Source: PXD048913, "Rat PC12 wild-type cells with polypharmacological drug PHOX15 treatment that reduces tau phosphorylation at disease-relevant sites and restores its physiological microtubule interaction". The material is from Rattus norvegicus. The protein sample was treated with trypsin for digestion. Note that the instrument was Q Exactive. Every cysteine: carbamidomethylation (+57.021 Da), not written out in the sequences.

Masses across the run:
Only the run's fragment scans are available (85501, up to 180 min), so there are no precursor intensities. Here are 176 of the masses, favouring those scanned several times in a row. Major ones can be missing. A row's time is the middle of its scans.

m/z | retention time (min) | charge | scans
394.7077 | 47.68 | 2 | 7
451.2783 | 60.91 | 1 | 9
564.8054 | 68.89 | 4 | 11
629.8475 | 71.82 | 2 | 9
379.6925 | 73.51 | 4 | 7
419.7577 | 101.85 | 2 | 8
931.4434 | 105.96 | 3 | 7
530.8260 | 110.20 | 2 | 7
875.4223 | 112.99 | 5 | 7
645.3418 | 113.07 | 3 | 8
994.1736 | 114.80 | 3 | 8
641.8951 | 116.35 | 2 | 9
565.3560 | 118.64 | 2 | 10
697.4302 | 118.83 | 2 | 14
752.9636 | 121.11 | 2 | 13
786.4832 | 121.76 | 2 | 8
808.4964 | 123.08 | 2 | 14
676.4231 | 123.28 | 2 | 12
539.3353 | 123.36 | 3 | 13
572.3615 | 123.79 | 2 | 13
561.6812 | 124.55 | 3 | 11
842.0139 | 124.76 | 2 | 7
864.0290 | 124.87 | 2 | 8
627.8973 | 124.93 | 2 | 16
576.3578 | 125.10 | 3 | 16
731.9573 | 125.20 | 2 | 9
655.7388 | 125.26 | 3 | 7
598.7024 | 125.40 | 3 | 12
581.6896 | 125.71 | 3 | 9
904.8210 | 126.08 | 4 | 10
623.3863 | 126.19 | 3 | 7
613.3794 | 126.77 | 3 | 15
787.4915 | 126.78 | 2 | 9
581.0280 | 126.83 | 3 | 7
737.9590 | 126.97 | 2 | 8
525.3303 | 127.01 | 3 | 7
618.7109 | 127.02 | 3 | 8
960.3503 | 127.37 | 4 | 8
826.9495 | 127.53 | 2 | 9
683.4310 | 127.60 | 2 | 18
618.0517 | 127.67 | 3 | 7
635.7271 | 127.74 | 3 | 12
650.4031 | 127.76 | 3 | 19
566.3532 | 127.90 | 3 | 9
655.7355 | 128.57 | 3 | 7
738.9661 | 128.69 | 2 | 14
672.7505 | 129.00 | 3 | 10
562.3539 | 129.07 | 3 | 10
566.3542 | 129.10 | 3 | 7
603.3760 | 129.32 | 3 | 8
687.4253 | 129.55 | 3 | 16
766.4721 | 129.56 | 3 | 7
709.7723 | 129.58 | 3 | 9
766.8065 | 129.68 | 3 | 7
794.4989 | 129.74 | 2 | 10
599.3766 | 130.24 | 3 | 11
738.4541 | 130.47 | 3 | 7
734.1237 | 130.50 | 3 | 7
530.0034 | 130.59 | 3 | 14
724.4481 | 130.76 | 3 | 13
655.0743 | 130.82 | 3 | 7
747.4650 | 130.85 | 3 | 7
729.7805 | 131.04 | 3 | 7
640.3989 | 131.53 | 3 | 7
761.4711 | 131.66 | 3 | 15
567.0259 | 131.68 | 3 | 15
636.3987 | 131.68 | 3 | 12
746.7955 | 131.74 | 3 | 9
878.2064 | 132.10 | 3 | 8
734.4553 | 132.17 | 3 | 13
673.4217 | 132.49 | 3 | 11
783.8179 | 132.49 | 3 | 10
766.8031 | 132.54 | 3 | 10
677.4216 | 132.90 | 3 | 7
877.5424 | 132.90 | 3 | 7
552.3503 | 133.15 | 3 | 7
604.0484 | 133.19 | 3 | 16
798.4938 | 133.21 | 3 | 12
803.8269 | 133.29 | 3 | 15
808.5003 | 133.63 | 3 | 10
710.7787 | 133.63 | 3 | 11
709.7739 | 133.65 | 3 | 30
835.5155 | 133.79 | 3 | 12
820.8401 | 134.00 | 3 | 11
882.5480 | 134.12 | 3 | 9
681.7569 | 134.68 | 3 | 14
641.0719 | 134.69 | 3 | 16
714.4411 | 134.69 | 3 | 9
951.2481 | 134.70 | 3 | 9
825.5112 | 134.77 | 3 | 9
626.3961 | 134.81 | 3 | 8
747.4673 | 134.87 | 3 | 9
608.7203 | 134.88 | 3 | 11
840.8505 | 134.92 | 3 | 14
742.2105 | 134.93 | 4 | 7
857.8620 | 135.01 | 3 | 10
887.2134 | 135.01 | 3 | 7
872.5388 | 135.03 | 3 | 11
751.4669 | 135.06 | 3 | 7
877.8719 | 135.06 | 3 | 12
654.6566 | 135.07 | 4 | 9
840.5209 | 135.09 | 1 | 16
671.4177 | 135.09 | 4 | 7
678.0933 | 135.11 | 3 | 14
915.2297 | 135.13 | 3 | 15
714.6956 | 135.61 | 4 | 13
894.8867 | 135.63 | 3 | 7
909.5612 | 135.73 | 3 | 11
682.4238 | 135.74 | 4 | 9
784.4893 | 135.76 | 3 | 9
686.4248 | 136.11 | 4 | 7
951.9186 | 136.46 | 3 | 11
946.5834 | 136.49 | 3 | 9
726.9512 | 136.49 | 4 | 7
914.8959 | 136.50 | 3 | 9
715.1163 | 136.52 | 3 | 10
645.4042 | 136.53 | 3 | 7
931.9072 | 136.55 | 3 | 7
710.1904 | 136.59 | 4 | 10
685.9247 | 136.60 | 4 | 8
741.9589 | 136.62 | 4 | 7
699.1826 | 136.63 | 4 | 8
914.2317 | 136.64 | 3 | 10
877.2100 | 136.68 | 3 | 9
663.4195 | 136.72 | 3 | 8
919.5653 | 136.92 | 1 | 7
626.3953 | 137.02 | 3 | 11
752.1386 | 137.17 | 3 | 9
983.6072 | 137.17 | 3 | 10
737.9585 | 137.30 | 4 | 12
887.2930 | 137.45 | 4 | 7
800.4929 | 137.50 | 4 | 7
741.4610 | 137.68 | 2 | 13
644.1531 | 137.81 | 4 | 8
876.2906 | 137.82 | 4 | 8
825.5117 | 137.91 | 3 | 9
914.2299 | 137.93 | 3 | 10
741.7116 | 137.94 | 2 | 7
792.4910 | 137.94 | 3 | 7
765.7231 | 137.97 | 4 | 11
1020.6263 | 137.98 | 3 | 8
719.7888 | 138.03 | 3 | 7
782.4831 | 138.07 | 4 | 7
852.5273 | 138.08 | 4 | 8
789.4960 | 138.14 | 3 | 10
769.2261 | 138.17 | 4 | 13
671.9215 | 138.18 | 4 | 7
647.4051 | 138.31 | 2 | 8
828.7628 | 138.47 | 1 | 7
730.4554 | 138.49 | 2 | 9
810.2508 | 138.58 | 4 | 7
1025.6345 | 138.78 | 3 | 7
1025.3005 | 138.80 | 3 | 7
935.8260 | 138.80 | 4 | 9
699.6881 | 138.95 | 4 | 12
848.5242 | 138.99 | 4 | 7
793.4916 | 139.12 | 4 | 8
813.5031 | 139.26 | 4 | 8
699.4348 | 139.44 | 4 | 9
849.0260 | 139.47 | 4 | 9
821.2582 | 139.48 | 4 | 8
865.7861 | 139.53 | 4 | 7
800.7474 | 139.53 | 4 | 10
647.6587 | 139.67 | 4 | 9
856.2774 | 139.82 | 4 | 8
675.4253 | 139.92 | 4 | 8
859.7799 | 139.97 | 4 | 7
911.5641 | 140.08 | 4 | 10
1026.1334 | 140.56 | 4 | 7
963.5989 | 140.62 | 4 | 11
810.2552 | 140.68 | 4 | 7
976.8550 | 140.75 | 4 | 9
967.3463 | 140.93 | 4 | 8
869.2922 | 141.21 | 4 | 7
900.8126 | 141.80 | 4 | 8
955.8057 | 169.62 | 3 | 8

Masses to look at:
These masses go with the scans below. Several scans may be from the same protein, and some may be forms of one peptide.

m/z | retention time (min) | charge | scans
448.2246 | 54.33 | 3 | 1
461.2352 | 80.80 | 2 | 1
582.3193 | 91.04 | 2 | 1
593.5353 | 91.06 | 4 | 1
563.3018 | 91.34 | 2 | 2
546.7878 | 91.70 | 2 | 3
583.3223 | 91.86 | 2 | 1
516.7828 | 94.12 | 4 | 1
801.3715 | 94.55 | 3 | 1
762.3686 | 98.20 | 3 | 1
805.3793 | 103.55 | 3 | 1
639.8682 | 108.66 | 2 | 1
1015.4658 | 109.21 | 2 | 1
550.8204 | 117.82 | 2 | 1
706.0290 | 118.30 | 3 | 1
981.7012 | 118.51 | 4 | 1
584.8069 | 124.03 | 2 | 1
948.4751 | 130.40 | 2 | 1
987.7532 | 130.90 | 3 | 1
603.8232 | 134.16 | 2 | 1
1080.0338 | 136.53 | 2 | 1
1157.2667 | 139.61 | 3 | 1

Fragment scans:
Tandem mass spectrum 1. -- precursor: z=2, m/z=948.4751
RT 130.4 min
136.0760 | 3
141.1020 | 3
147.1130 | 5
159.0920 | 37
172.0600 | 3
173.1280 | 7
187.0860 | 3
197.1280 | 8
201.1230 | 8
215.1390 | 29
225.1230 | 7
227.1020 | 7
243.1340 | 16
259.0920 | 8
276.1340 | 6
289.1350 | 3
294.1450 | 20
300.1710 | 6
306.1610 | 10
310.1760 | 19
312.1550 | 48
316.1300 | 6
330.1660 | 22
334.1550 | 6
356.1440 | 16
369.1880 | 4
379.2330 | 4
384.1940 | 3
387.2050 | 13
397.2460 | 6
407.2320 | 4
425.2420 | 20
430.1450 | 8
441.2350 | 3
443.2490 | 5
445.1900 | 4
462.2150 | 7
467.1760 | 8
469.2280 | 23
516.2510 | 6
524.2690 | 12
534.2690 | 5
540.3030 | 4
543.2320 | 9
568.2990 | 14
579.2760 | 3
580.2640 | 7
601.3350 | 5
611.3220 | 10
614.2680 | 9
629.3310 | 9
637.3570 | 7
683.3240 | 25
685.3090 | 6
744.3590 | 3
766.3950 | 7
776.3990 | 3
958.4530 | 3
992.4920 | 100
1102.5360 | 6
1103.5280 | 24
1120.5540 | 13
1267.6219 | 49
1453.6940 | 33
Peak labels: 147.1130 is y1 +K; 310.1760 is y2 +Y; 524.2690 is y4 +VD; 637.3570 is y5 +L; 766.3950 is y6 +E; 992.4920 is y8 +PE; 1120.5540 is y9 +Q; 1267.6219 is y10 +F; 1453.6940 is y11 +W; 243.1340 is b2 +EI; 330.1660 is b3 +S; 443.2490 is b4 +L; 629.3310 is b5 +W; 776.3990 is b6 +F; 1102.5360 is y9-H2O; 1103.5280 is y9-NH3; 225.1230 is b2-H2O; 312.1550 is b3-H2O; 425.2420 is b4-H2O; 611.3220 is b5-H2O; 215.1390 is a2; 601.3350 is a5; 173.1280 is int(IS-CO); 201.1230 is int(IS); 227.1020 is int(PE); 259.0920 is int(EE); 276.1340 is int(FQ); 300.1710 is int(LW); 306.1610 is int(WF-CO); 334.1550 is int(WF); 356.1440 is int(PEE); 387.2050 is int(SLW); 462.2150 is int(WFQ); 469.2280 is int(PEEL); 534.2690 is int(SLWF); 568.2990 is int(PEELV); 683.3240 is int(PEELVD); 136.0760 is immonium Y; 159.0920 is immonium W
Best candidate: EISLWFQPEELVDYK
Estimated probability: 0.99
Other candidates: n/a
From: Nucleoside diphosphate kinase A (Nme1, Q05982)

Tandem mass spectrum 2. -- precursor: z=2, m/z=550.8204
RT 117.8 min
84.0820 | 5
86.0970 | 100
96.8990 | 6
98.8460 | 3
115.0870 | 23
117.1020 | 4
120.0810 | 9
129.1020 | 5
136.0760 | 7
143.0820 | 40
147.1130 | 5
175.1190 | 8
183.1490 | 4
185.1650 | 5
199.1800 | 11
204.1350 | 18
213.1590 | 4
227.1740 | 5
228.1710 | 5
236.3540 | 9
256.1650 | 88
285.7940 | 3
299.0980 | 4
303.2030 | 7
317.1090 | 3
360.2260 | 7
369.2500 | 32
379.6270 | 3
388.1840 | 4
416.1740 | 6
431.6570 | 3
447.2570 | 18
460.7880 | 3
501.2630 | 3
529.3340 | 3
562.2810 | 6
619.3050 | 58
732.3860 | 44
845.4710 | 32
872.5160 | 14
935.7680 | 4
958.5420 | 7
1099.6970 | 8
Peak labels: 147.1130 is y1 +K; 204.1350 is y2 +G; 303.2030 is y3 +V; 360.2260 is y4 +G; 447.2570 is y5 +S; 562.2810 is y6 +D; 619.3050 is y7 +G; 732.3860 is y8 +L; 845.4710 is y9 +I; 958.5420 is y10 +I; 143.0820 is b1 +(carb)-V; 256.1650 is b2 +I; 369.2500 is b3 +I; 129.1020 is y1-H2O; 115.0870 is a1; 228.1710 is a2; 199.1800 is int(II-CO); 227.1740 is int(II); 317.1090 is int(GDSG); 84.0820 is immonium K-NH3; 86.0970 is immonium L/I
Best candidate: (carb)-VIILGDSGVGK
Estimated probability: 0.90
Other candidates: n/a
From: Ras-related protein Rab-7a (Rab7a, P09527)

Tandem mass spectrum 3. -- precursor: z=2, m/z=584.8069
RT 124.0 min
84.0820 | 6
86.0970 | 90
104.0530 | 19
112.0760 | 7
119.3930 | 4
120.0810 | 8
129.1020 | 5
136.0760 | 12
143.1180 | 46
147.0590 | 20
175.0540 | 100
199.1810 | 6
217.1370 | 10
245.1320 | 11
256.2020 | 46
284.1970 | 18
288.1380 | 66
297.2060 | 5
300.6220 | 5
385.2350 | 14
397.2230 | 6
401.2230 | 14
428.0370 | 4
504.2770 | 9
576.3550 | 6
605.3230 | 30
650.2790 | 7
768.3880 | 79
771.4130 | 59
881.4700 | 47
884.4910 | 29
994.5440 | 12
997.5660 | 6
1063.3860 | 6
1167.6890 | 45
Peak labels: 504.2770 is y4; 605.3230 is y5 +T; 768.3880 is y6 +Y; 881.4700 is y7 +L; 994.5440 is y8 +L; 175.0540 is b1 +(carb)-M; 288.1380 is b2 +L; 401.2230 is b3 +L; 147.0590 is a1; 86.0970 is immonium L/I; 104.0530 is immonium M; 136.0760 is immonium Y
Best candidate: (carb)-MLLYTEVTR
Estimated probability: 0.90
Other candidates: n/a
From: Rab GDP dissociation inhibitor alpha (Gdi1, P50398)

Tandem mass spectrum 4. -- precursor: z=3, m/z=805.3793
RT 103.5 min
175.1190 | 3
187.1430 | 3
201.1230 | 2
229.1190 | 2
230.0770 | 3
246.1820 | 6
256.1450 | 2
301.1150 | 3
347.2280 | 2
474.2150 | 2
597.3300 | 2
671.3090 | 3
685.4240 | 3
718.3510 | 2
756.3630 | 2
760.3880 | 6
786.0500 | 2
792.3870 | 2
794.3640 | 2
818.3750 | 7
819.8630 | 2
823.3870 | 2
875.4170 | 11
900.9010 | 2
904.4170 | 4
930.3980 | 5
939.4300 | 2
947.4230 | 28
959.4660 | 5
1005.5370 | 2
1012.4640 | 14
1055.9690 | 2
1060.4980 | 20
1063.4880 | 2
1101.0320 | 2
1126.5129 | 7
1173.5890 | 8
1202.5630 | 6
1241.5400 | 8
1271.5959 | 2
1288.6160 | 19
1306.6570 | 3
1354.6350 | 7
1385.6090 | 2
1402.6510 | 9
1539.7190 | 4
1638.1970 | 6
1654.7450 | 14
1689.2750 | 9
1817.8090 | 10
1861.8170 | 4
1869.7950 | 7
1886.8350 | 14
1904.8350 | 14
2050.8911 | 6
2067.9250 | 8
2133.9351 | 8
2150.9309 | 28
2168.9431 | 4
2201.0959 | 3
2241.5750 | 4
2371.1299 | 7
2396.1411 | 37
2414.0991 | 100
Peak labels: 246.1820 is y2 +VK; 347.2280 is y3 +T; 597.3300 is y5 +SY; 760.3880 is y6 +Y; 875.4170 is y7 +D; 1012.4640 is y8 +H; 1126.5129 is y9 +N; 1241.5400 is y10 +D; 1354.6350 is y11 +I; 230.0770 is b2 +(carb)-GE; 301.1150 is b3 +A; 671.3090 is b6 +VRD; 818.3750 is b7 +F; 947.4230 is b8 +E; 474.2150 is b8++; 1060.4980 is b9 +I; 1173.5890 is b10 +I; 1288.6160 is b11 +D; 1402.6510 is b12 +N; 1539.7190 is b13 +H; 1654.7450 is b14 +D; 1817.8090 is b15 +Y; 1904.8350 is b16 +S; 2067.9250 is b17 +Y; 2168.9431 is b18 +T; 930.3980 is b8-NH3; 1271.5959 is b11-NH3; 900.9010 is b15-NH3++; 1886.8350 is b16-H2O; 2050.8911 is b17-NH3; 2150.9309 is b18-H2O; 201.1230 is int(TV); 229.1190 is int(ID)
Best candidate: (carb)-GEAVRDFEIIDNHDYSYTVK
Estimated probability: 0.90
Other candidates: n/a
From: Filamin-C (Flnc, D3ZHA0)

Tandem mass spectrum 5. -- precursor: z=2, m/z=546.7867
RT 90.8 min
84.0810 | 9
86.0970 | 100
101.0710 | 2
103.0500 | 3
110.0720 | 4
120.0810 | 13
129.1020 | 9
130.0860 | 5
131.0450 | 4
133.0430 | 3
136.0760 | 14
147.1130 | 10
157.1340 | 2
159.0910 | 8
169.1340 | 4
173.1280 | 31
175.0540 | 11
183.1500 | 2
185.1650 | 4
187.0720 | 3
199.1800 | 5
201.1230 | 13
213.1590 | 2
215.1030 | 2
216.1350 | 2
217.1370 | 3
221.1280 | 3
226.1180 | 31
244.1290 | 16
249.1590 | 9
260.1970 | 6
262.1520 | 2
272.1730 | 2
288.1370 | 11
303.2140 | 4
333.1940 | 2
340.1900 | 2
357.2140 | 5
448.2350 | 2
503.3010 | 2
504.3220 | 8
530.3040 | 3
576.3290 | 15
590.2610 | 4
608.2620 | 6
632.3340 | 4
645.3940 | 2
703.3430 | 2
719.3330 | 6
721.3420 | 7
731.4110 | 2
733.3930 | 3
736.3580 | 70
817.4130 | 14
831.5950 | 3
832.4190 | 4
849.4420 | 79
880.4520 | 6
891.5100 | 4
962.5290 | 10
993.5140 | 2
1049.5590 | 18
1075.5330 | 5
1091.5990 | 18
Peak labels: 147.1130 is y1 +K; 303.2140 is y2 +R; 576.3290 is y4 +CL; 736.3580 is y5 +C; 849.4420 is y6 +L; 962.5290 is y7 +I; 131.0450 is b1 +(carb)-S; 244.1290 is b2 +I; 357.2140 is b3 +L; 129.1020 is y1-H2O; 130.0860 is y1-NH3; 719.3330 is y5-NH3; 832.4190 is y6-NH3; 226.1180 is b2-H2O; 103.0500 is a1; 216.1350 is a2; 84.0810 is immonium K-NH3; 86.0970 is immonium L/I; 133.0430 is immonium C(cam)
Best candidate: (carb)-SILCCLRK
Estimated probability: 0.85
Other candidates: n/a
From: Prostaglandin E synthase 3 (Ptges3, P83868)

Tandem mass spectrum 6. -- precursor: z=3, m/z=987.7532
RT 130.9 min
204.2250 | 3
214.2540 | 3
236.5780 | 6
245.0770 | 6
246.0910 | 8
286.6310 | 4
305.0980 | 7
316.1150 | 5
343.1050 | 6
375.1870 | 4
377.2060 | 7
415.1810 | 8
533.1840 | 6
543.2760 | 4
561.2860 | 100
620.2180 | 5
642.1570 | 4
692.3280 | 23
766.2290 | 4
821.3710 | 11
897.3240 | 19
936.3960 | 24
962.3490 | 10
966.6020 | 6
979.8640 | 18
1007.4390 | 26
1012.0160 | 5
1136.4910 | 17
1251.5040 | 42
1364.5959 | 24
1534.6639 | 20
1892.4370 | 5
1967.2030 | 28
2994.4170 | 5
Peak labels: 377.2060 is y3 +TEK; 561.2860 is y5 +PS; 692.3280 is y6 +M; 821.3710 is y7 +E; 936.3960 is y8 +D; 1007.4390 is y9 +A; 1136.4910 is y10 +E; 1251.5040 is y11 +D; 1364.5959 is y12 +L; 305.0980 is b2 +(ac)-MM; 533.1840 is b4 +NN; 620.2180 is b5 +S; 897.3240 is b7 +NY; 543.2760 is y5-H2O; 245.0770 is int(DE); 246.0910 is int(MN); 316.1150 is int(DEA); 415.1810 is int(PSTE)
Best candidate: (ac)-MMNNSNYSDASGLGLLDEADEMPSTEK
Estimated probability: 0.99
Other candidates: n/a
From: Filamin-C (Flnc, D3ZHA0)

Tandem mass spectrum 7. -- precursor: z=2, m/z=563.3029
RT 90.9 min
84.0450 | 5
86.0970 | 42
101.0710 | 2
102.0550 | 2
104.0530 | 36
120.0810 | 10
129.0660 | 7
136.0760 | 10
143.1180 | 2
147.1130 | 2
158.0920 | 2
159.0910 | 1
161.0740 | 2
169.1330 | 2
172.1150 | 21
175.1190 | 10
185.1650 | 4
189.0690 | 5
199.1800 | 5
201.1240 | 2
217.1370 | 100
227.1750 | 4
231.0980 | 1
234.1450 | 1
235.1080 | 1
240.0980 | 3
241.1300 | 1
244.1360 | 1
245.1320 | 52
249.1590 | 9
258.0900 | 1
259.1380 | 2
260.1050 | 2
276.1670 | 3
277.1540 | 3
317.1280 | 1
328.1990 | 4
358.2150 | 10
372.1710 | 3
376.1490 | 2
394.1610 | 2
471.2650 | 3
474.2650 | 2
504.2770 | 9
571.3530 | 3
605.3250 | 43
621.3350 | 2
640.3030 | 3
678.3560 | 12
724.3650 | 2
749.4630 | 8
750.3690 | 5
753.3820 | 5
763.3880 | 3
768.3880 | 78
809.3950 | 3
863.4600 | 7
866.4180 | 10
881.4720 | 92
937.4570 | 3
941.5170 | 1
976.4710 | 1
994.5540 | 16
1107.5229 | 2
Relative to scan 3, the neutral mass is about 43.01 Da lighter. The peaks in common include that scan's y4, y5, y6, y7 and y8. Shifted by that mass: that scan's b2 to 245.1320, b3 to 358.2150.
Peak labels: 175.1190 is y1 +R; 276.1670 is y2 +T; 504.2770 is y4 +EV; 605.3250 is y5 +T; 768.3880 is y6 +Y; 881.4720 is y7 +L; 994.5540 is y8 +L; 245.1320 is b2 +ML; 358.2150 is b3 +L; 158.0920 is y1-NH3; 259.1380 is y2-NH3; 863.4600 is y7-H2O; 217.1370 is a2; 199.1800 is int(LL-CO); 201.1240 is int(VT); 227.1750 is int(LL); 231.0980 is int(TE); 249.1590 is int(LY-CO); 277.1540 is int(LY); 376.1490 is int(YTE-H2O); 394.1610 is int(YTE); 84.0450 is immonium E-H2O; 86.0970 is immonium L/I; 102.0550 is immonium E; 104.0530 is immonium M; 136.0760 is immonium Y
Best candidate: MLLYTEVTR
Estimated probability: 0.99
Other candidates: n/a
From: Rab GDP dissociation inhibitor alpha (Gdi1, P50398)
Probably co-isolated: MGAGMGFGLER, 2+, precursor 563.26. Ions: 189.0690 is b2; 260.1050 is b3; 317.1280 is b4; 474.2650 is y4; 621.3350 is y5; 678.3560 is y6; 809.3950 is y7; 866.4180 is y8; 937.4570 is y9

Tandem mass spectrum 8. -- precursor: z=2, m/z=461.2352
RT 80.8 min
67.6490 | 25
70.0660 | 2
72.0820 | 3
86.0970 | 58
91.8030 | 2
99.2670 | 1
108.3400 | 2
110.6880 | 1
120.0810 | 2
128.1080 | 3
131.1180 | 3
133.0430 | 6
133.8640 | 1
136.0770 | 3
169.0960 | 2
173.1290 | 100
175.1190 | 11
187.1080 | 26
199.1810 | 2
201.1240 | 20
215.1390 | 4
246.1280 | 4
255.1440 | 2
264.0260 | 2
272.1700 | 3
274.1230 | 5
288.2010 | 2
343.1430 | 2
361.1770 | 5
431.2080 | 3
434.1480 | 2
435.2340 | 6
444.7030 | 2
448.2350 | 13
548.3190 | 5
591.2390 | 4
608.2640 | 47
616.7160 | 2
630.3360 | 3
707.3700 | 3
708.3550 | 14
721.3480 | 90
Peak labels: 175.1190 is y1 +R; 288.2010 is y2 +L; 448.2350 is y3 +C; 608.2640 is y4 +C; 721.3480 is y5 +L; 361.1770 is y5++; 201.1240 is b2 +SI; 431.2080 is y3-NH3; 591.2390 is y4-NH3; 173.1290 is a2; 246.1280 is int(LC-CO); 274.1230 is int(LC); 86.0970 is immonium L/I; 133.0430 is immonium C(cam)
Best candidate: SILCCLR
Estimated probability: 0.99
Other candidates: n/a
From: Prostaglandin E synthase 3 (Ptges3, P83868)

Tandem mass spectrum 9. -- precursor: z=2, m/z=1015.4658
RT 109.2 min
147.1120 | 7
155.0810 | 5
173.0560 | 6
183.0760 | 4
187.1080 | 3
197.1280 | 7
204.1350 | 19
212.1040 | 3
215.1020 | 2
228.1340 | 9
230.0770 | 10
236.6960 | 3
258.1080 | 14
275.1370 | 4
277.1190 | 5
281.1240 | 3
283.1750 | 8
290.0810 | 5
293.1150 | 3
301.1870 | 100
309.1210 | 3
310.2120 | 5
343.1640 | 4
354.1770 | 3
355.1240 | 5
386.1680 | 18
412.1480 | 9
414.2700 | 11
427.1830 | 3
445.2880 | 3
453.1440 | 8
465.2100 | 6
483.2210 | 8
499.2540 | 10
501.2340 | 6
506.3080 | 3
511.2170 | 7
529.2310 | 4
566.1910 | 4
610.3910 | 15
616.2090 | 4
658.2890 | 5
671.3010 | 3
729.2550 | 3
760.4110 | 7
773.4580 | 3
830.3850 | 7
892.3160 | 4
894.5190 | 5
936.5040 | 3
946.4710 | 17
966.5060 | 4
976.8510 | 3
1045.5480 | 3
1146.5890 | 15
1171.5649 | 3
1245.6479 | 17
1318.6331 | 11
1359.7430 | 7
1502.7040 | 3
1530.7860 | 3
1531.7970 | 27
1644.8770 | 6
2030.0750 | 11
Peak labels: 147.1120 is y1 +K; 204.1350 is y2 +G; 301.1870 is y3 +P; 414.2700 is y4 +I; 610.3910 is y6 +PV; 773.4580 is y7 +Y; 936.5040 is y8 +Y; 258.1080 is b3 +EAG; 529.2310 is b6 +DGV; 187.1080 is y2-NH3; 283.1750 is y3-H2O; 183.0760 is b2-H2O; 355.1240 is b4-H2O; 412.1480 is b5-H2O; 511.2170 is b6-H2O; 658.2890 is b7-H2O; 230.0770 is int(GDG); 310.2120 is int(PVI); 453.1440 is int(CEY); 566.1910 is int(FECE); 616.2090 is int(CEYY)
Best candidate: EAGDGVFECEYYPVIPGK
Estimated probability: 0.99
Other candidates: n/a
From: Filamin-C (Flnc, D3ZHA0)

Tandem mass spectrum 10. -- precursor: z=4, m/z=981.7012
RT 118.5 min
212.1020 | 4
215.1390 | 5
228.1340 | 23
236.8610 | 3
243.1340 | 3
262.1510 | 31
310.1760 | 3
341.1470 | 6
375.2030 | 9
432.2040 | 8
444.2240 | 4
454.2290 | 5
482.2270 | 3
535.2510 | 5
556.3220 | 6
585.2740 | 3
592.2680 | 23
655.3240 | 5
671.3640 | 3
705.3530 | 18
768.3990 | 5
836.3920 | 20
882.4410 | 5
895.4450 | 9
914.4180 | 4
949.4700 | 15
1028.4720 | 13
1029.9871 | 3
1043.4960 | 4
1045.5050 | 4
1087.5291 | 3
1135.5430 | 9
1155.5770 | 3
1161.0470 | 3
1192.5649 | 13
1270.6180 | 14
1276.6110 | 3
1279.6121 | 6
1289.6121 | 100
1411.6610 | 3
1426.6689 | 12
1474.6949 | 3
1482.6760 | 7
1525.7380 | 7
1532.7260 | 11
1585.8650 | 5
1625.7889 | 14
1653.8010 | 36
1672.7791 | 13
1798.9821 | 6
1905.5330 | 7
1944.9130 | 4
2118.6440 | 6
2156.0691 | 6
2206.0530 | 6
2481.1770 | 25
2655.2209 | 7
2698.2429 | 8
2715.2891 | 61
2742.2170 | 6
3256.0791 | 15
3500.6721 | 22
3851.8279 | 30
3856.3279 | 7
Peak labels: 310.1760 is y2 +YK; 895.4450 is y7; 1411.6610 is y11; 1482.6760 is y12 +A; 914.4180 is y23+++; 243.1340 is b2 +EL; 1270.6180 is b12; 215.1390 is a2
Best candidate: ELSTSAFQAFTSGNYDACLQHLACLQDINKDDYK
Estimated probability: 0.60
Other candidates: n/a
From: CCR4-NOT transcription complex subunit 10 (Cnot10, Q5XIA4), if the peptide is right
Probably co-isolated: NIFSFYLNRDPTGQPGGELMLGGTDSR, 3+, precursor 981.48. Ions: 228.1340 is b2; 262.1510 is y2; 375.2030 is b3; 535.2510 is y5; 592.2680 is y6; 705.3530 is y7; 836.3920 is y8; 1135.5430 is y11; 1192.5649 is y12; 1289.6121 is y13; 1474.6949 is y15; 1525.7380 is b13; 1653.8010 is b14; 2481.1770 is y23; 2715.2891 is y25

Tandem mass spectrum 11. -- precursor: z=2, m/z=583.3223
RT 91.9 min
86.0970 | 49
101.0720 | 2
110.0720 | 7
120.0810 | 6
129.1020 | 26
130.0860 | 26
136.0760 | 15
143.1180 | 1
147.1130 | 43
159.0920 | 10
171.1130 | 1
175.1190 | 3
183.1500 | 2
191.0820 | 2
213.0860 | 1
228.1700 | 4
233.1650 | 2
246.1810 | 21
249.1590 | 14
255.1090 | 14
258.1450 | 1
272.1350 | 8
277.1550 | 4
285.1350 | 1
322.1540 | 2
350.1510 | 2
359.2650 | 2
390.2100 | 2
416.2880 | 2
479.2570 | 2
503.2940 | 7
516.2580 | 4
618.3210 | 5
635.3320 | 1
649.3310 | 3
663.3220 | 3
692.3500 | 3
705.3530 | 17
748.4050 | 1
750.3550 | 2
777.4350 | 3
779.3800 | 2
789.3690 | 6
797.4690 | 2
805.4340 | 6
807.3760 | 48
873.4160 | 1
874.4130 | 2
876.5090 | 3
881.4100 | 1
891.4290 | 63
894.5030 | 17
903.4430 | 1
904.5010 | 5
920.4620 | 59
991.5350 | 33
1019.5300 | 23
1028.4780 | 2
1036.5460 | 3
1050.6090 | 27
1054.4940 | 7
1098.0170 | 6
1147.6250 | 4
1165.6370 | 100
Peak labels: 147.1130 is y1 +K; 246.1810 is y2 +V; 359.2650 is y3 +L; 416.2880 is y4 +G; 894.5030 is y8; 1050.6090 is y9 +R; 272.1350 is b2 +DR; 516.2580 is b4 +PF; 663.3220 is b5 +F; 750.3550 is b6 +S; 807.3760 is b7 +G; 920.4620 is b8 +L; 1019.5300 is b9 +V; 129.1020 is y1-H2O; 130.0860 is y1-NH3; 228.1700 is y2-H2O; 876.5090 is y8-H2O; 255.1090 is b2-NH3; 789.3690 is b7-H2O; 903.4430 is b8-NH3; 635.3320 is a5; 779.3800 is a7; 991.5350 is a9; 1165.6370 is parent; 143.1180 is int(GL-CO); 171.1130 is int(GL); 258.1450 is int(SGL); 649.3310 is int(PFFSGL); 86.0970 is immonium L/I; 120.0810 is immonium F
Best candidate: DRPFFSGLVK
Estimated probability: 0.99
Other candidates: n/a
From: Nucleoside diphosphate kinase A (Nme1, Q05982)
Probably co-isolated: IYWSDLSQR, 2+, precursor 584.29. Ions: 175.1190 is y1; 277.1550 is b2; 390.2100 is y3; 503.2940 is y4; 618.3210 is y5; 705.3530 is y6; 891.4290 is y7; 1054.4940 is y8

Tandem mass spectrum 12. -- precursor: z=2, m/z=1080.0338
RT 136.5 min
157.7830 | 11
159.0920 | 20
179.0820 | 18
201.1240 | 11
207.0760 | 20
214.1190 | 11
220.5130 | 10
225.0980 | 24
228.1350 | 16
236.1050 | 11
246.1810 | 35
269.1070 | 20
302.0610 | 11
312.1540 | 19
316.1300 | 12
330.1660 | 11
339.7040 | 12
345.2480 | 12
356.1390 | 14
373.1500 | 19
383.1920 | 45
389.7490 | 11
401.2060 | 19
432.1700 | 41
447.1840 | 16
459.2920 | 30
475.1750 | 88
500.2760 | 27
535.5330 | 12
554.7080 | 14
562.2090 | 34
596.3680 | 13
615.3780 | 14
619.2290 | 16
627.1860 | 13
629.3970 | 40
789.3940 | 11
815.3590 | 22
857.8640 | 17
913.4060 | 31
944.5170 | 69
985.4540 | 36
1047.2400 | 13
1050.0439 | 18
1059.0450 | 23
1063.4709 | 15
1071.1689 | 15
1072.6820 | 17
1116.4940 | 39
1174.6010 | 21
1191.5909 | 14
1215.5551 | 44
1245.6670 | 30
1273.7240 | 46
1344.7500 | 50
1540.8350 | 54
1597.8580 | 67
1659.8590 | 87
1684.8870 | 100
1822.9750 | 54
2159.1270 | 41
Peak labels: 246.1810 is y2 +VK; 345.2480 is y3 +V; 459.2920 is y4 +N; 629.3970 is y6 +GL; 944.5170 is y8 +WE; 1245.6670 is y11 +AMV; 1540.8350 is y14 +PVV; 1597.8580 is y15 +G; 1684.8870 is y16 +S; 207.0760 is b1 +(carb)-Y; 475.1750 is b3 +MH; 562.2090 is b4 +S; 619.2290 is b5 +G; 815.3590 is b7 +PV; 985.4540 is b9 +VA; 1116.4940 is b10 +M; 1215.5551 is b11 +V; 179.0820 is a1; 447.1840 is a3; 214.1190 is int(NV); 225.0980 is int(HS); 228.1350 is int(LN); 269.1070 is int(MH); 316.1300 is int(WE); 356.1390 is int(MHS); 373.1500 is int(WEG); 159.0920 is immonium W
Best candidate: (carb)-YMHSGPVVAMVWEGLNVVK
Estimated probability: 0.90
Other candidates: n/a
From: Nucleoside diphosphate kinase A (Nme1, Q05982)

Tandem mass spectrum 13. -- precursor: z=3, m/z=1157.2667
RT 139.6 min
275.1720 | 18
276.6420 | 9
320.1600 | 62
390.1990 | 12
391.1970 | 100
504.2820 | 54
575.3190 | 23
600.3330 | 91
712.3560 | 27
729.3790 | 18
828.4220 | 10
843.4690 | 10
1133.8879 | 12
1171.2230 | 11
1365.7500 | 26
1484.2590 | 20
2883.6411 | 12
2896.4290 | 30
Peak labels: 275.1720 is y2 +QK; 390.1990 is y3 +D; 600.3330 is y5 +PI; 729.3790 is y6 +E; 1365.7500 is y12; 320.1600 is b2 +(carb)-YI; 391.1970 is b3 +A; 504.2820 is b4 +I; 575.3190 is b5 +A; 1484.2590 is b27++; 712.3560 is y6-NH3
Best candidate: (carb)-YIAIASTTVETAEPEKEVEPALELLEPIDQK
Estimated probability: 0.40
Other candidates: n/a
From: Rab GDP dissociation inhibitor alpha (Gdi1, P50398), if the peptide is right

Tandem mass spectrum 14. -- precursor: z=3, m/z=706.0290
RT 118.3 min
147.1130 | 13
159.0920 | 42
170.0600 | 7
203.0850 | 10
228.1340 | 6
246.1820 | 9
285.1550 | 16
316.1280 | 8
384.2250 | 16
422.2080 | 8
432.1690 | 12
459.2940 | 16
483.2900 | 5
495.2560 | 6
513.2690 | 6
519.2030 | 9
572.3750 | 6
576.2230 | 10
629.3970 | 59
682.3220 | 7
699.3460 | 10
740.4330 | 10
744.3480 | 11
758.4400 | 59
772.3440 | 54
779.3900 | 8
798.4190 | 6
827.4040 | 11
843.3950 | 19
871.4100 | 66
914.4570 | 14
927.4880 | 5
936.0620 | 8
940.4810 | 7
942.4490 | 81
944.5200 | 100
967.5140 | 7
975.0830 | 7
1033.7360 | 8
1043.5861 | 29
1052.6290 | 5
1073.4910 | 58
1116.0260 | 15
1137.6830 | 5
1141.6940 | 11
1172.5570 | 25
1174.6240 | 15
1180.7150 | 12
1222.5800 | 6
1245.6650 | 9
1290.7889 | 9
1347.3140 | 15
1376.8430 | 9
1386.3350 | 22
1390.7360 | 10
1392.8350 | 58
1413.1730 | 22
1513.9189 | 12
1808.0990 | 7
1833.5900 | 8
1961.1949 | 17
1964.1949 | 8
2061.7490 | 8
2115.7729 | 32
Relative to scan 12, this peptide measures about 42.99 Da lighter. Shared peaks include scan 12's y2, y4, y6, y8 and y11. Moved by the same mass: scan 12's b9 to 942.4490, b10 to 1073.4910, b11 to 1172.5570.
Peak labels: 147.1130 is y1 +K; 246.1820 is y2 +V; 459.2940 is y4 +NV; 572.3750 is y5 +L; 629.3970 is y6 +G; 758.4400 is y7 +E; 944.5200 is y8 +W; 1043.5861 is y9 +V; 1174.6240 is y10 +M; 1245.6650 is y11 +A; 432.1690 is b3 +YMH; 519.2030 is b4 +S; 576.2230 is b5 +G; 772.3440 is b7 +PV; 871.4100 is b8 +V; 942.4490 is b9 +A; 1073.4910 is b10 +M; 1172.5570 is b11 +V; 744.3480 is b13++ +WE; 740.4330 is y7-H2O; 927.4880 is y8-NH3; 914.4570 is a9; 203.0850 is int(AM); 228.1340 is int(LN); 285.1550 is int(GLN); 316.1280 is int(WE); 384.2250 is int(GLNV); 159.0920 is immonium W
Best candidate: YMHSGPVVAMVWEGLNVVK
Estimated probability: 0.99
Other candidates: n/a
From: Nucleoside diphosphate kinase A (Nme1, Q05982)

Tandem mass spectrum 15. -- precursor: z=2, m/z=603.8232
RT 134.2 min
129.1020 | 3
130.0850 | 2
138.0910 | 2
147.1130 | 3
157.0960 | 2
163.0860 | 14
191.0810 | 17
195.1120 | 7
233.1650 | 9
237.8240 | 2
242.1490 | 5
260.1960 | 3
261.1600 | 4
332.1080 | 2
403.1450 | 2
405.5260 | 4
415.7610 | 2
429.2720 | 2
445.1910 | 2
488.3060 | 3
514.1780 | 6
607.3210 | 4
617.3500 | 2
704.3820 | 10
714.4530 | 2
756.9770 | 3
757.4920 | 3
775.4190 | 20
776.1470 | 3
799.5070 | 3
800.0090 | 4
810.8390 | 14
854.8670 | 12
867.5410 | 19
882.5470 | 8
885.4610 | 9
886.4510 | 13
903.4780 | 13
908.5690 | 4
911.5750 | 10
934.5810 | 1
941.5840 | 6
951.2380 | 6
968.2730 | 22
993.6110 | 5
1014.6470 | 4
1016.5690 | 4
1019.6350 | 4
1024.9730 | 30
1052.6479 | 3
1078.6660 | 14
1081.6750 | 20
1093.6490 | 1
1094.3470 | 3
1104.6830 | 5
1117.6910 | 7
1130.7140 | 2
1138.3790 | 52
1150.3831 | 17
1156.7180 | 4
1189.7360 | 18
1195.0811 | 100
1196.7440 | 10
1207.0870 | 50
Peak labels: 147.1130 is y1 +K; 260.1960 is y2 +L; 488.3060 is y4 +DL; 617.3500 is y5 +E; 704.3820 is y6 +S; 775.4190 is y7 +A; 903.4780 is y8 +Q; 1016.5690 is y9 +I; 191.0810 is b1 +(carb)-F; 129.1020 is y1-H2O; 130.0850 is y1-NH3; 885.4610 is y8-H2O; 886.4510 is y8-NH3; 163.0860 is a1
Best candidate: (carb)-FIQASEDLLK
Estimated probability: 0.90
Other candidates: n/a
From: Nucleoside diphosphate kinase A (Nme1, Q05982)

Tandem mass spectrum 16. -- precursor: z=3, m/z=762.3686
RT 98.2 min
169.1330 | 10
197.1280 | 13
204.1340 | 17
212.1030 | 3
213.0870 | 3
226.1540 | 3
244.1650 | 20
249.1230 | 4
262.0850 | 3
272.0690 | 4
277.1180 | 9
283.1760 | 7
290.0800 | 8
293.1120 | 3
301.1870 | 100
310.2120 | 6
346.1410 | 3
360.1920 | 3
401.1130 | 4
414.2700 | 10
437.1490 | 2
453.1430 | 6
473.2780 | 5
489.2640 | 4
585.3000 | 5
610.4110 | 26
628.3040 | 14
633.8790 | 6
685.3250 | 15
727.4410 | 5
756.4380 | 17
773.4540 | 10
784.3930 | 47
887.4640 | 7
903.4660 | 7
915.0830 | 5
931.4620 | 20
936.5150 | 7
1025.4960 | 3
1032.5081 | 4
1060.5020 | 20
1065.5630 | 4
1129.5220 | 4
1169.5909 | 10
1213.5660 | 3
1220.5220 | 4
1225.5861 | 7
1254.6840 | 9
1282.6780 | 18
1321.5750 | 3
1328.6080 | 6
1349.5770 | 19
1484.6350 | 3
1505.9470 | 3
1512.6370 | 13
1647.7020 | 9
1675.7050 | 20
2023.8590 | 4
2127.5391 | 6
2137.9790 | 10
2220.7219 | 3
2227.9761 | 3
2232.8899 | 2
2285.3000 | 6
Against scan 9, the neutral mass is about 255.17 Da heavier. Recurring here: that scan's y2, y3, y4, y7 and y8. Shifted by that mass: that scan's b6 to 784.3930 (b8 here).
Peak labels: 204.1340 is y2 +GK; 301.1870 is y3 +P; 414.2700 is y4 +I; 773.4540 is y7 +YPV; 936.5150 is y8 +Y; 1065.5630 is y9 +E; 1225.5861 is y10 +C; 628.3040 is b6; 685.3250 is b7 +G; 784.3930 is b8 +V; 931.4620 is b9 +F; 1060.5020 is b10 +E; 1349.5770 is b12 +CE; 1512.6370 is b13 +Y; 1675.7050 is b14 +Y; 283.1760 is y3-H2O; 903.4660 is a9; 1032.5081 is a10; 1321.5750 is a12; 1484.6350 is a13; 1647.7020 is a14; 169.1330 is int(PV-CO); 197.1280 is int(PV); 249.1230 is int(FE-CO); 262.0850 is int(EC-CO); 272.0690 is int(EC-H2O); 277.1180 is int(FE); 290.0800 is int(EC); 293.1120 is int(EY); 310.2120 is int(PVI); 360.1920 is int(YPV); 437.1490 is int(FEC); 453.1430 is int(CEY); 473.2780 is int(YPVI)
Best candidate: VREAGDGVFECEYYPVIPGK
Estimated probability: 0.99
Other candidates: n/a
From: Filamin-C (Flnc, D3ZHA0)

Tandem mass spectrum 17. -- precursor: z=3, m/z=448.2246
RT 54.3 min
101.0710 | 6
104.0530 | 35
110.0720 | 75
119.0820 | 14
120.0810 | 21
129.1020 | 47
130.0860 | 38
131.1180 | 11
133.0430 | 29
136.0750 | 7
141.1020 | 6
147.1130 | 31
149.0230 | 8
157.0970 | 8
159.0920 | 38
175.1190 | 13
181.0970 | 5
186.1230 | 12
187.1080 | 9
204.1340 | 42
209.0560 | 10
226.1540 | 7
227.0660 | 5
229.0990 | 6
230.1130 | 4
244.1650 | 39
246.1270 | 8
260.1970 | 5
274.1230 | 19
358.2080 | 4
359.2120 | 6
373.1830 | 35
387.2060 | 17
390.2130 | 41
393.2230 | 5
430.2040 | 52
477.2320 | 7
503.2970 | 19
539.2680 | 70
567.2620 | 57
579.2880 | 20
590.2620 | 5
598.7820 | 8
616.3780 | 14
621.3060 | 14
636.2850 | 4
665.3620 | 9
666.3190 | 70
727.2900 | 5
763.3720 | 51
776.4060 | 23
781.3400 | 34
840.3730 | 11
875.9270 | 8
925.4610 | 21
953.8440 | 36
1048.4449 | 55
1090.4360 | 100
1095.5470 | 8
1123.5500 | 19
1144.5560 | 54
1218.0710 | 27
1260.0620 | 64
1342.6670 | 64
Peak labels: 147.1130 is y1 +K; 204.1340 is y2 +G; 390.2130 is y3 +W; 503.2970 is y4 +I; 616.3780 is y5 +L; 776.4060 is y6 +C; 373.1830 is b3 +RTD; 430.2040 is b4 +G; 567.2620 is b5 +H; 727.2900 is b6 +C; 840.3730 is b7 +L; 477.2320 is b8++ +I; 598.7820 is b10++ +WG; 129.1020 is y1-H2O; 130.0860 is y1-NH3; 186.1230 is y2-H2O; 187.1080 is y2-NH3; 590.2620 is b10-NH3++; 539.2680 is a5; 1342.6670 is parent; 387.2060 is int(CLI); 110.0720 is immonium H; 133.0430 is immonium C(cam); 159.0920 is immonium W
Best candidate: RTDGHCLIWGK
Estimated probability: 0.90
Other candidates: n/a
From: 7-dehydrocholesterol reductase (Dhcr7, Q9Z2Z8)

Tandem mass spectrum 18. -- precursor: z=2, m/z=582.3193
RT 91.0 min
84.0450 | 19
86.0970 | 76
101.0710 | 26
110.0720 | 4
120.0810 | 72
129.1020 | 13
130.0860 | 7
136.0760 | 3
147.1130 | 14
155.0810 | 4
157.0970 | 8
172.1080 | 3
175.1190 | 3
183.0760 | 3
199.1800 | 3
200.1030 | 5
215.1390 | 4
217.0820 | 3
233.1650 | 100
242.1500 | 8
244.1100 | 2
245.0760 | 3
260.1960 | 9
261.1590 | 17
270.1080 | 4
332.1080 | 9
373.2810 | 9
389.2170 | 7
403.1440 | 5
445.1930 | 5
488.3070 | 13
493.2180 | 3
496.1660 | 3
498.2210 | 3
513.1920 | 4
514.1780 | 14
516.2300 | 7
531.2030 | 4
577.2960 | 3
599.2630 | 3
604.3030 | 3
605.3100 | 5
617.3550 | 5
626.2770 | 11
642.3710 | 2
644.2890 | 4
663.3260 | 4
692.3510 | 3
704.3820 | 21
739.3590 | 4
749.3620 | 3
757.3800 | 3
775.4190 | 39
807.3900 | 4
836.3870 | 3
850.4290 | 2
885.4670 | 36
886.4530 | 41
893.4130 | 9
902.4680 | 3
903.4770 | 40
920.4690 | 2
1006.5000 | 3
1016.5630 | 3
Compared with scan 15, the neutral mass is about 43.01 Da lighter. Recurring here: that scan's y1, y2, y4, y5, y6, y7, y8 and y9.
Peak labels: 147.1130 is y1 +K; 260.1960 is y2 +L; 373.2810 is y3 +L; 488.3070 is y4 +D; 617.3550 is y5 +E; 704.3820 is y6 +S; 775.4190 is y7 +A; 903.4770 is y8 +Q; 1016.5630 is y9 +I; 261.1590 is b2 +FI; 389.2170 is b3 +Q; 129.1020 is y1-H2O; 130.0860 is y1-NH3; 885.4670 is y8-H2O; 886.4530 is y8-NH3; 233.1650 is a2; 172.1080 is int(QA-CO); 200.1030 is int(QA); 217.0820 is int(SE); 242.1500 is int(IQ); 245.0760 is int(ED); 332.1080 is int(SED); 403.1440 is int(ASED); 445.1930 is int(SEDL); 84.0450 is immonium E-H2O; 86.0970 is immonium L/I; 101.0710 is immonium Q; 120.0810 is immonium F
Best candidate: FIQASEDLLK
Estimated probability: 0.99
Other candidates: n/a
From: Nucleoside diphosphate kinase A (Nme1, Q05982)

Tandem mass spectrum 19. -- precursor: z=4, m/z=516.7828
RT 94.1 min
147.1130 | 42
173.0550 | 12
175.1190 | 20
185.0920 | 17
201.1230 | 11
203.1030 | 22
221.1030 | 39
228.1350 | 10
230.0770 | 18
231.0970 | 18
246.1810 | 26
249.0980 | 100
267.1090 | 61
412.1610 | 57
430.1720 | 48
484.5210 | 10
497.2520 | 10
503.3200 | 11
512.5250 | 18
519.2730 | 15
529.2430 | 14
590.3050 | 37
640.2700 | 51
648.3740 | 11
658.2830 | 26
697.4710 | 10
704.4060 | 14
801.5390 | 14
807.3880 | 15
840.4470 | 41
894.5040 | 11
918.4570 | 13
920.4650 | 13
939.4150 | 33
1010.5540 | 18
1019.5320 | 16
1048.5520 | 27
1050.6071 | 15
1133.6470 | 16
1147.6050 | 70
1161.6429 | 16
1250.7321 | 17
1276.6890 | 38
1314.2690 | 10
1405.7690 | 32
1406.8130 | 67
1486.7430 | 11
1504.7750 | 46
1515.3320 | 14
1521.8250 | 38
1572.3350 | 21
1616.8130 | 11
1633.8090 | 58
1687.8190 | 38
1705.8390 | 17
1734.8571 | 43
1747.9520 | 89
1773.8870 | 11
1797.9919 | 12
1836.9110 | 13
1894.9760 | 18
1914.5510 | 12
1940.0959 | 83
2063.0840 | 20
Relative to scan 11, this peptide measures about 898.47 Da heavier. The peaks in common include scan 11's y1, y2, y8 and y9. Moved by the same mass: scan 11's b7 to 1705.8390 (b14 here).
Peak labels: 147.1130 is y1 +K; 246.1810 is y2 +V; 503.3200 is y5 +SGL; 894.5040 is y8 +PFF; 1050.6071 is y9 +R; 1406.8130 is y12 +LKD; 1797.9919 is y15 +YID; 484.5210 is y16++++ +H; 267.1090 is b2 +EH; 430.1720 is b3 +Y; 658.2830 is b5 +ID; 1705.8390 is b14; 249.0980 is b2-H2O; 412.1610 is b3-H2O; 640.2700 is b5-H2O; 1687.8190 is b14-H2O; 512.5250 is parent-NH3++++; 529.2430 is int(HYID)
Best candidate: EHYIDLKDRPFFSGLVK
Estimated probability: 0.90
Other candidates: n/a
From: Nucleoside diphosphate kinase A (Nme1, Q05982)
Probably co-isolated: AGVTTEEIDHAVHLACIAR, 4+, precursor 516.51. Ions: 175.1190 is y1; 228.1350 is b3; 519.2730 is y4; 590.3050 is y5; 840.4470 is y7; 1010.5540 is y9; 1504.7750 is y13; 1633.8090 is y14; 1734.8571 is y15

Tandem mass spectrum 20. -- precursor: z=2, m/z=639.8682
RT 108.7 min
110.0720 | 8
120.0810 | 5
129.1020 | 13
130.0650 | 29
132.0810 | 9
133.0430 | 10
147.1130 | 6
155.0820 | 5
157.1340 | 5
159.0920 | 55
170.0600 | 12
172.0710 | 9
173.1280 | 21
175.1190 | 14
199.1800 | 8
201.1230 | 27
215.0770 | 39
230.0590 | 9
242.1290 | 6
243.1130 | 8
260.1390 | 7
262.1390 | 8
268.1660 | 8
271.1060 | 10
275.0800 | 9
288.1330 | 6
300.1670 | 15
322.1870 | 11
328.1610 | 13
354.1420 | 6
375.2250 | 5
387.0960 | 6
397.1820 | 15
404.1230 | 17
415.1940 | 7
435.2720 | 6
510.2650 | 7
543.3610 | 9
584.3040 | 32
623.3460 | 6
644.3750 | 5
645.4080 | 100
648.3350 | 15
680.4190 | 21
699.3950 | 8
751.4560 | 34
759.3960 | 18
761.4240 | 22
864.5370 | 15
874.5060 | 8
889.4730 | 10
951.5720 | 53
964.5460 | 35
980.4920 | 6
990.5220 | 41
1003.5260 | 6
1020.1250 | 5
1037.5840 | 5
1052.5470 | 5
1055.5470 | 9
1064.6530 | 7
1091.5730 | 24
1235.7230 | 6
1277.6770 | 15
Peak labels: 175.1190 is y1 +R; 543.3610 is y5; 680.4190 is y6 +H; 751.4560 is y7 +A; 864.5370 is y8 +I; 951.5720 is y9 +S; 1064.6530 is y10 +I; 215.0770 is b2 +(carb)-GN; 328.1610 is b3 +I; 415.1940 is b4 +S; 397.1820 is b4-H2O; 510.2650 is b5-H2O; 300.1670 is a3; 322.1870 is int(IAH); 435.2720 is int(IAHL); 110.0720 is immonium H
Best candidate: (carb)-GNISIAHLLAAR
Estimated probability: 0.75
Other candidates: n/a
From: Protein FAM98A (Fam98a, Q5FWT1), if the peptide is right

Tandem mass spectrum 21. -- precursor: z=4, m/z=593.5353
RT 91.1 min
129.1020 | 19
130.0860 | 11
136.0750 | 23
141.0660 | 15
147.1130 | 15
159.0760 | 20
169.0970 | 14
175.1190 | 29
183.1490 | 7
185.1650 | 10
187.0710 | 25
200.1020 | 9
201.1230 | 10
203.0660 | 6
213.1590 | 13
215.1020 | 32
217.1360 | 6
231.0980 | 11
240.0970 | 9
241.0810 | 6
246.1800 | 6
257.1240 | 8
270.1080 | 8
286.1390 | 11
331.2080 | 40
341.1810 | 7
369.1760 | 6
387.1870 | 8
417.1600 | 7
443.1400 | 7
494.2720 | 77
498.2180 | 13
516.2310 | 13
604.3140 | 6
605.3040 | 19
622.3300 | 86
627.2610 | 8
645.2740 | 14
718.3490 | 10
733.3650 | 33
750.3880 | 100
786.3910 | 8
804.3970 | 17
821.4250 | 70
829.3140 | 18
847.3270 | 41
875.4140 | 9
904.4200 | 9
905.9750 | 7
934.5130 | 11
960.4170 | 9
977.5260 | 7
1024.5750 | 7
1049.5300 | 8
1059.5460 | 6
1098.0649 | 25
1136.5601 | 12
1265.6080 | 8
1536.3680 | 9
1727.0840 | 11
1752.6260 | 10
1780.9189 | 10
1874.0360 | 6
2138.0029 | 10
Relative to scan 4, the neutral mass is about 43.00 Da lighter. Shared peaks include that scan's y2 and y7. Moved by the same mass: that scan's b2 to 187.0710, b8 to 904.4200.
Peak labels: 147.1130 is y1 +K; 246.1800 is y2 +V; 875.4140 is y7; 187.0710 is b2 +GE; 904.4200 is b8; 129.1020 is y1-H2O; 130.0860 is y1-NH3; 240.0970 is b3-H2O; 159.0760 is a2; 136.0750 is immonium Y
Best candidate: GEAVRDFEIIDNHDYSYTVK
Estimated probability: 0.90
Other candidates: n/a
From: Filamin-C (Flnc, D3ZHA0)
Probably co-isolated: VDATEESDLAQQYGVR, 3+, precursor 594.28. Ions: 175.1190 is y1; 215.1020 is b2; 286.1390 is b3; 331.2080 is y3; 387.1870 is b4; 494.2720 is y4; 516.2310 is b5; 622.3300 is y5; 645.2740 is b6; 750.3880 is y6; 821.4250 is y7; 847.3270 is b8; 934.5130 is y8; 960.4170 is b9; 1049.5300 is y9; 1265.6080 is y11

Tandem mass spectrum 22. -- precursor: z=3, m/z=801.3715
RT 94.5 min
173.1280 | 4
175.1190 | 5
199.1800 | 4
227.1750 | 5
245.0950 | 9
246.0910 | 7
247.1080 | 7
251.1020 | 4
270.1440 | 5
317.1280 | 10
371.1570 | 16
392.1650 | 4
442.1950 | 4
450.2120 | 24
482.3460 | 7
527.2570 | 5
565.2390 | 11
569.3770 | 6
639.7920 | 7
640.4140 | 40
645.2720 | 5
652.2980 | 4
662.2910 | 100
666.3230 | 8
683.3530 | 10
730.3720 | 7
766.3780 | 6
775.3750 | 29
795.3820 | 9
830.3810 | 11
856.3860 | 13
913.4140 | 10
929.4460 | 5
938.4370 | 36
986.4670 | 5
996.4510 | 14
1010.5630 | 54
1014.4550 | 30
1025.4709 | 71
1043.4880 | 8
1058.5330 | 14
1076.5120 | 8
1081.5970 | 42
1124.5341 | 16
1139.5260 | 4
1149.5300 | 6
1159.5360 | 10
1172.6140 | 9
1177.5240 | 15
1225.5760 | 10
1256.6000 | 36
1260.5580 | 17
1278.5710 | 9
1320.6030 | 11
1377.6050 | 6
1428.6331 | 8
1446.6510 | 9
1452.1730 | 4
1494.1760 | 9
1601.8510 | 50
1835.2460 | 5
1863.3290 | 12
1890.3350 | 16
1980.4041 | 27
Peak labels: 175.1190 is y1 +R; 450.2120 is y4 +MSG; 565.2390 is y5 +D; 662.2910 is y6 +P; 775.3750 is y7 +L; 938.4370 is y8 +Y; 1025.4709 is y9 +S; 1124.5341 is y10 +V; 1225.5760 is y11 +T; 856.3860 is b8; 913.4140 is b9 +G; 1014.4550 is b10 +T; 1177.5240 is b11 +Y; 1278.5710 is b12 +T; 639.7920 is b12++; 645.2720 is y6-NH3; 666.3230 is b6-H2O; 996.4510 is b10-H2O; 1260.5580 is b12-H2O; 1446.6510 is b14-H2O; 986.4670 is a10; 1149.5300 is a11; 251.1020 is int(SY)
Best candidate: ANIRDNGDGTYTVSYLPDMSGR
Estimated probability: 0.99
Other candidates: n/a
From: Filamin-C (Flnc, D3ZHA0)

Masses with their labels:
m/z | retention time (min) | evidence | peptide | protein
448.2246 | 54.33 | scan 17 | RTDGHCLIWGK | Dhcr7
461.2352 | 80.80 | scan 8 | SILCCLR | Ptges3
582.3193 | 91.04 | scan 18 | FIQASEDLLK | Nme1
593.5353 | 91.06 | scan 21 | GEAVRDFEIIDNHDYSYTVK | Flnc
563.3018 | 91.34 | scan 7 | MLLYTEVTR | Gdi1
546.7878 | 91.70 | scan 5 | (carb)-SILCCLRK | Ptges3
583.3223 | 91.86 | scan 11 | DRPFFSGLVK | Nme1
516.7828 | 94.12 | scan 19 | EHYIDLKDRPFFSGLVK | Nme1
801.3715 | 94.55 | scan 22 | ANIRDNGDGTYTVSYLPDMSGR | Flnc
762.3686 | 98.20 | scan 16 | VREAGDGVFECEYYPVIPGK | Flnc
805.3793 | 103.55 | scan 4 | (carb)-GEAVRDFEIIDNHDYSYTVK | Flnc
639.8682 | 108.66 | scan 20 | (carb)-GNISIAHLLAAR (uncertain) | Fam98a, if the peptide is right
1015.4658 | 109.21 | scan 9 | EAGDGVFECEYYPVIPGK | Flnc
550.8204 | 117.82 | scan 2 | (carb)-VIILGDSGVGK | Rab7a
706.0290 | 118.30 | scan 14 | YMHSGPVVAMVWEGLNVVK | Nme1
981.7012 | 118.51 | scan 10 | ELSTSAFQAFTSGNYDACLQHLACLQDINKDDYK (uncertain) | Cnot10, if the peptide is right
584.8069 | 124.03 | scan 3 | (carb)-MLLYTEVTR | Gdi1
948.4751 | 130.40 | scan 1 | EISLWFQPEELVDYK | Nme1
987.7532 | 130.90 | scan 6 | (ac)-MMNNSNYSDASGLGLLDEADEMPSTEK | Flnc
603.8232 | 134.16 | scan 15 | (carb)-FIQASEDLLK | Nme1
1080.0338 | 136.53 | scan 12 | (carb)-YMHSGPVVAMVWEGLNVVK | Nme1
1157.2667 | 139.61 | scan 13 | (carb)-YIAIASTTVETAEPEKEVEPALELLEPIDQK (only a guess) | Gdi1, if the peptide is right

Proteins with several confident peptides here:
- Scans 1, 11, 12, 14, 15, 18 and 19: 5 peptides of Nucleoside diphosphate kinase A (Nme1, Q05982). These scans cover residues 40-85 and 129-143 of its 152 residues.
- Scans 4, 6, 9, 16, 21 and 22: 5 peptides of Filamin-C (Flnc, D3ZHA0). These scans cover residues 1-27, 526-545, 913-932 and 1589-1610 of its 2726 residues.
- Scans 5 and 8: 2 peptides of Prostaglandin E synthase 3 (Ptges3, P83868). These scans cover residues 72-79 of its 160 residues.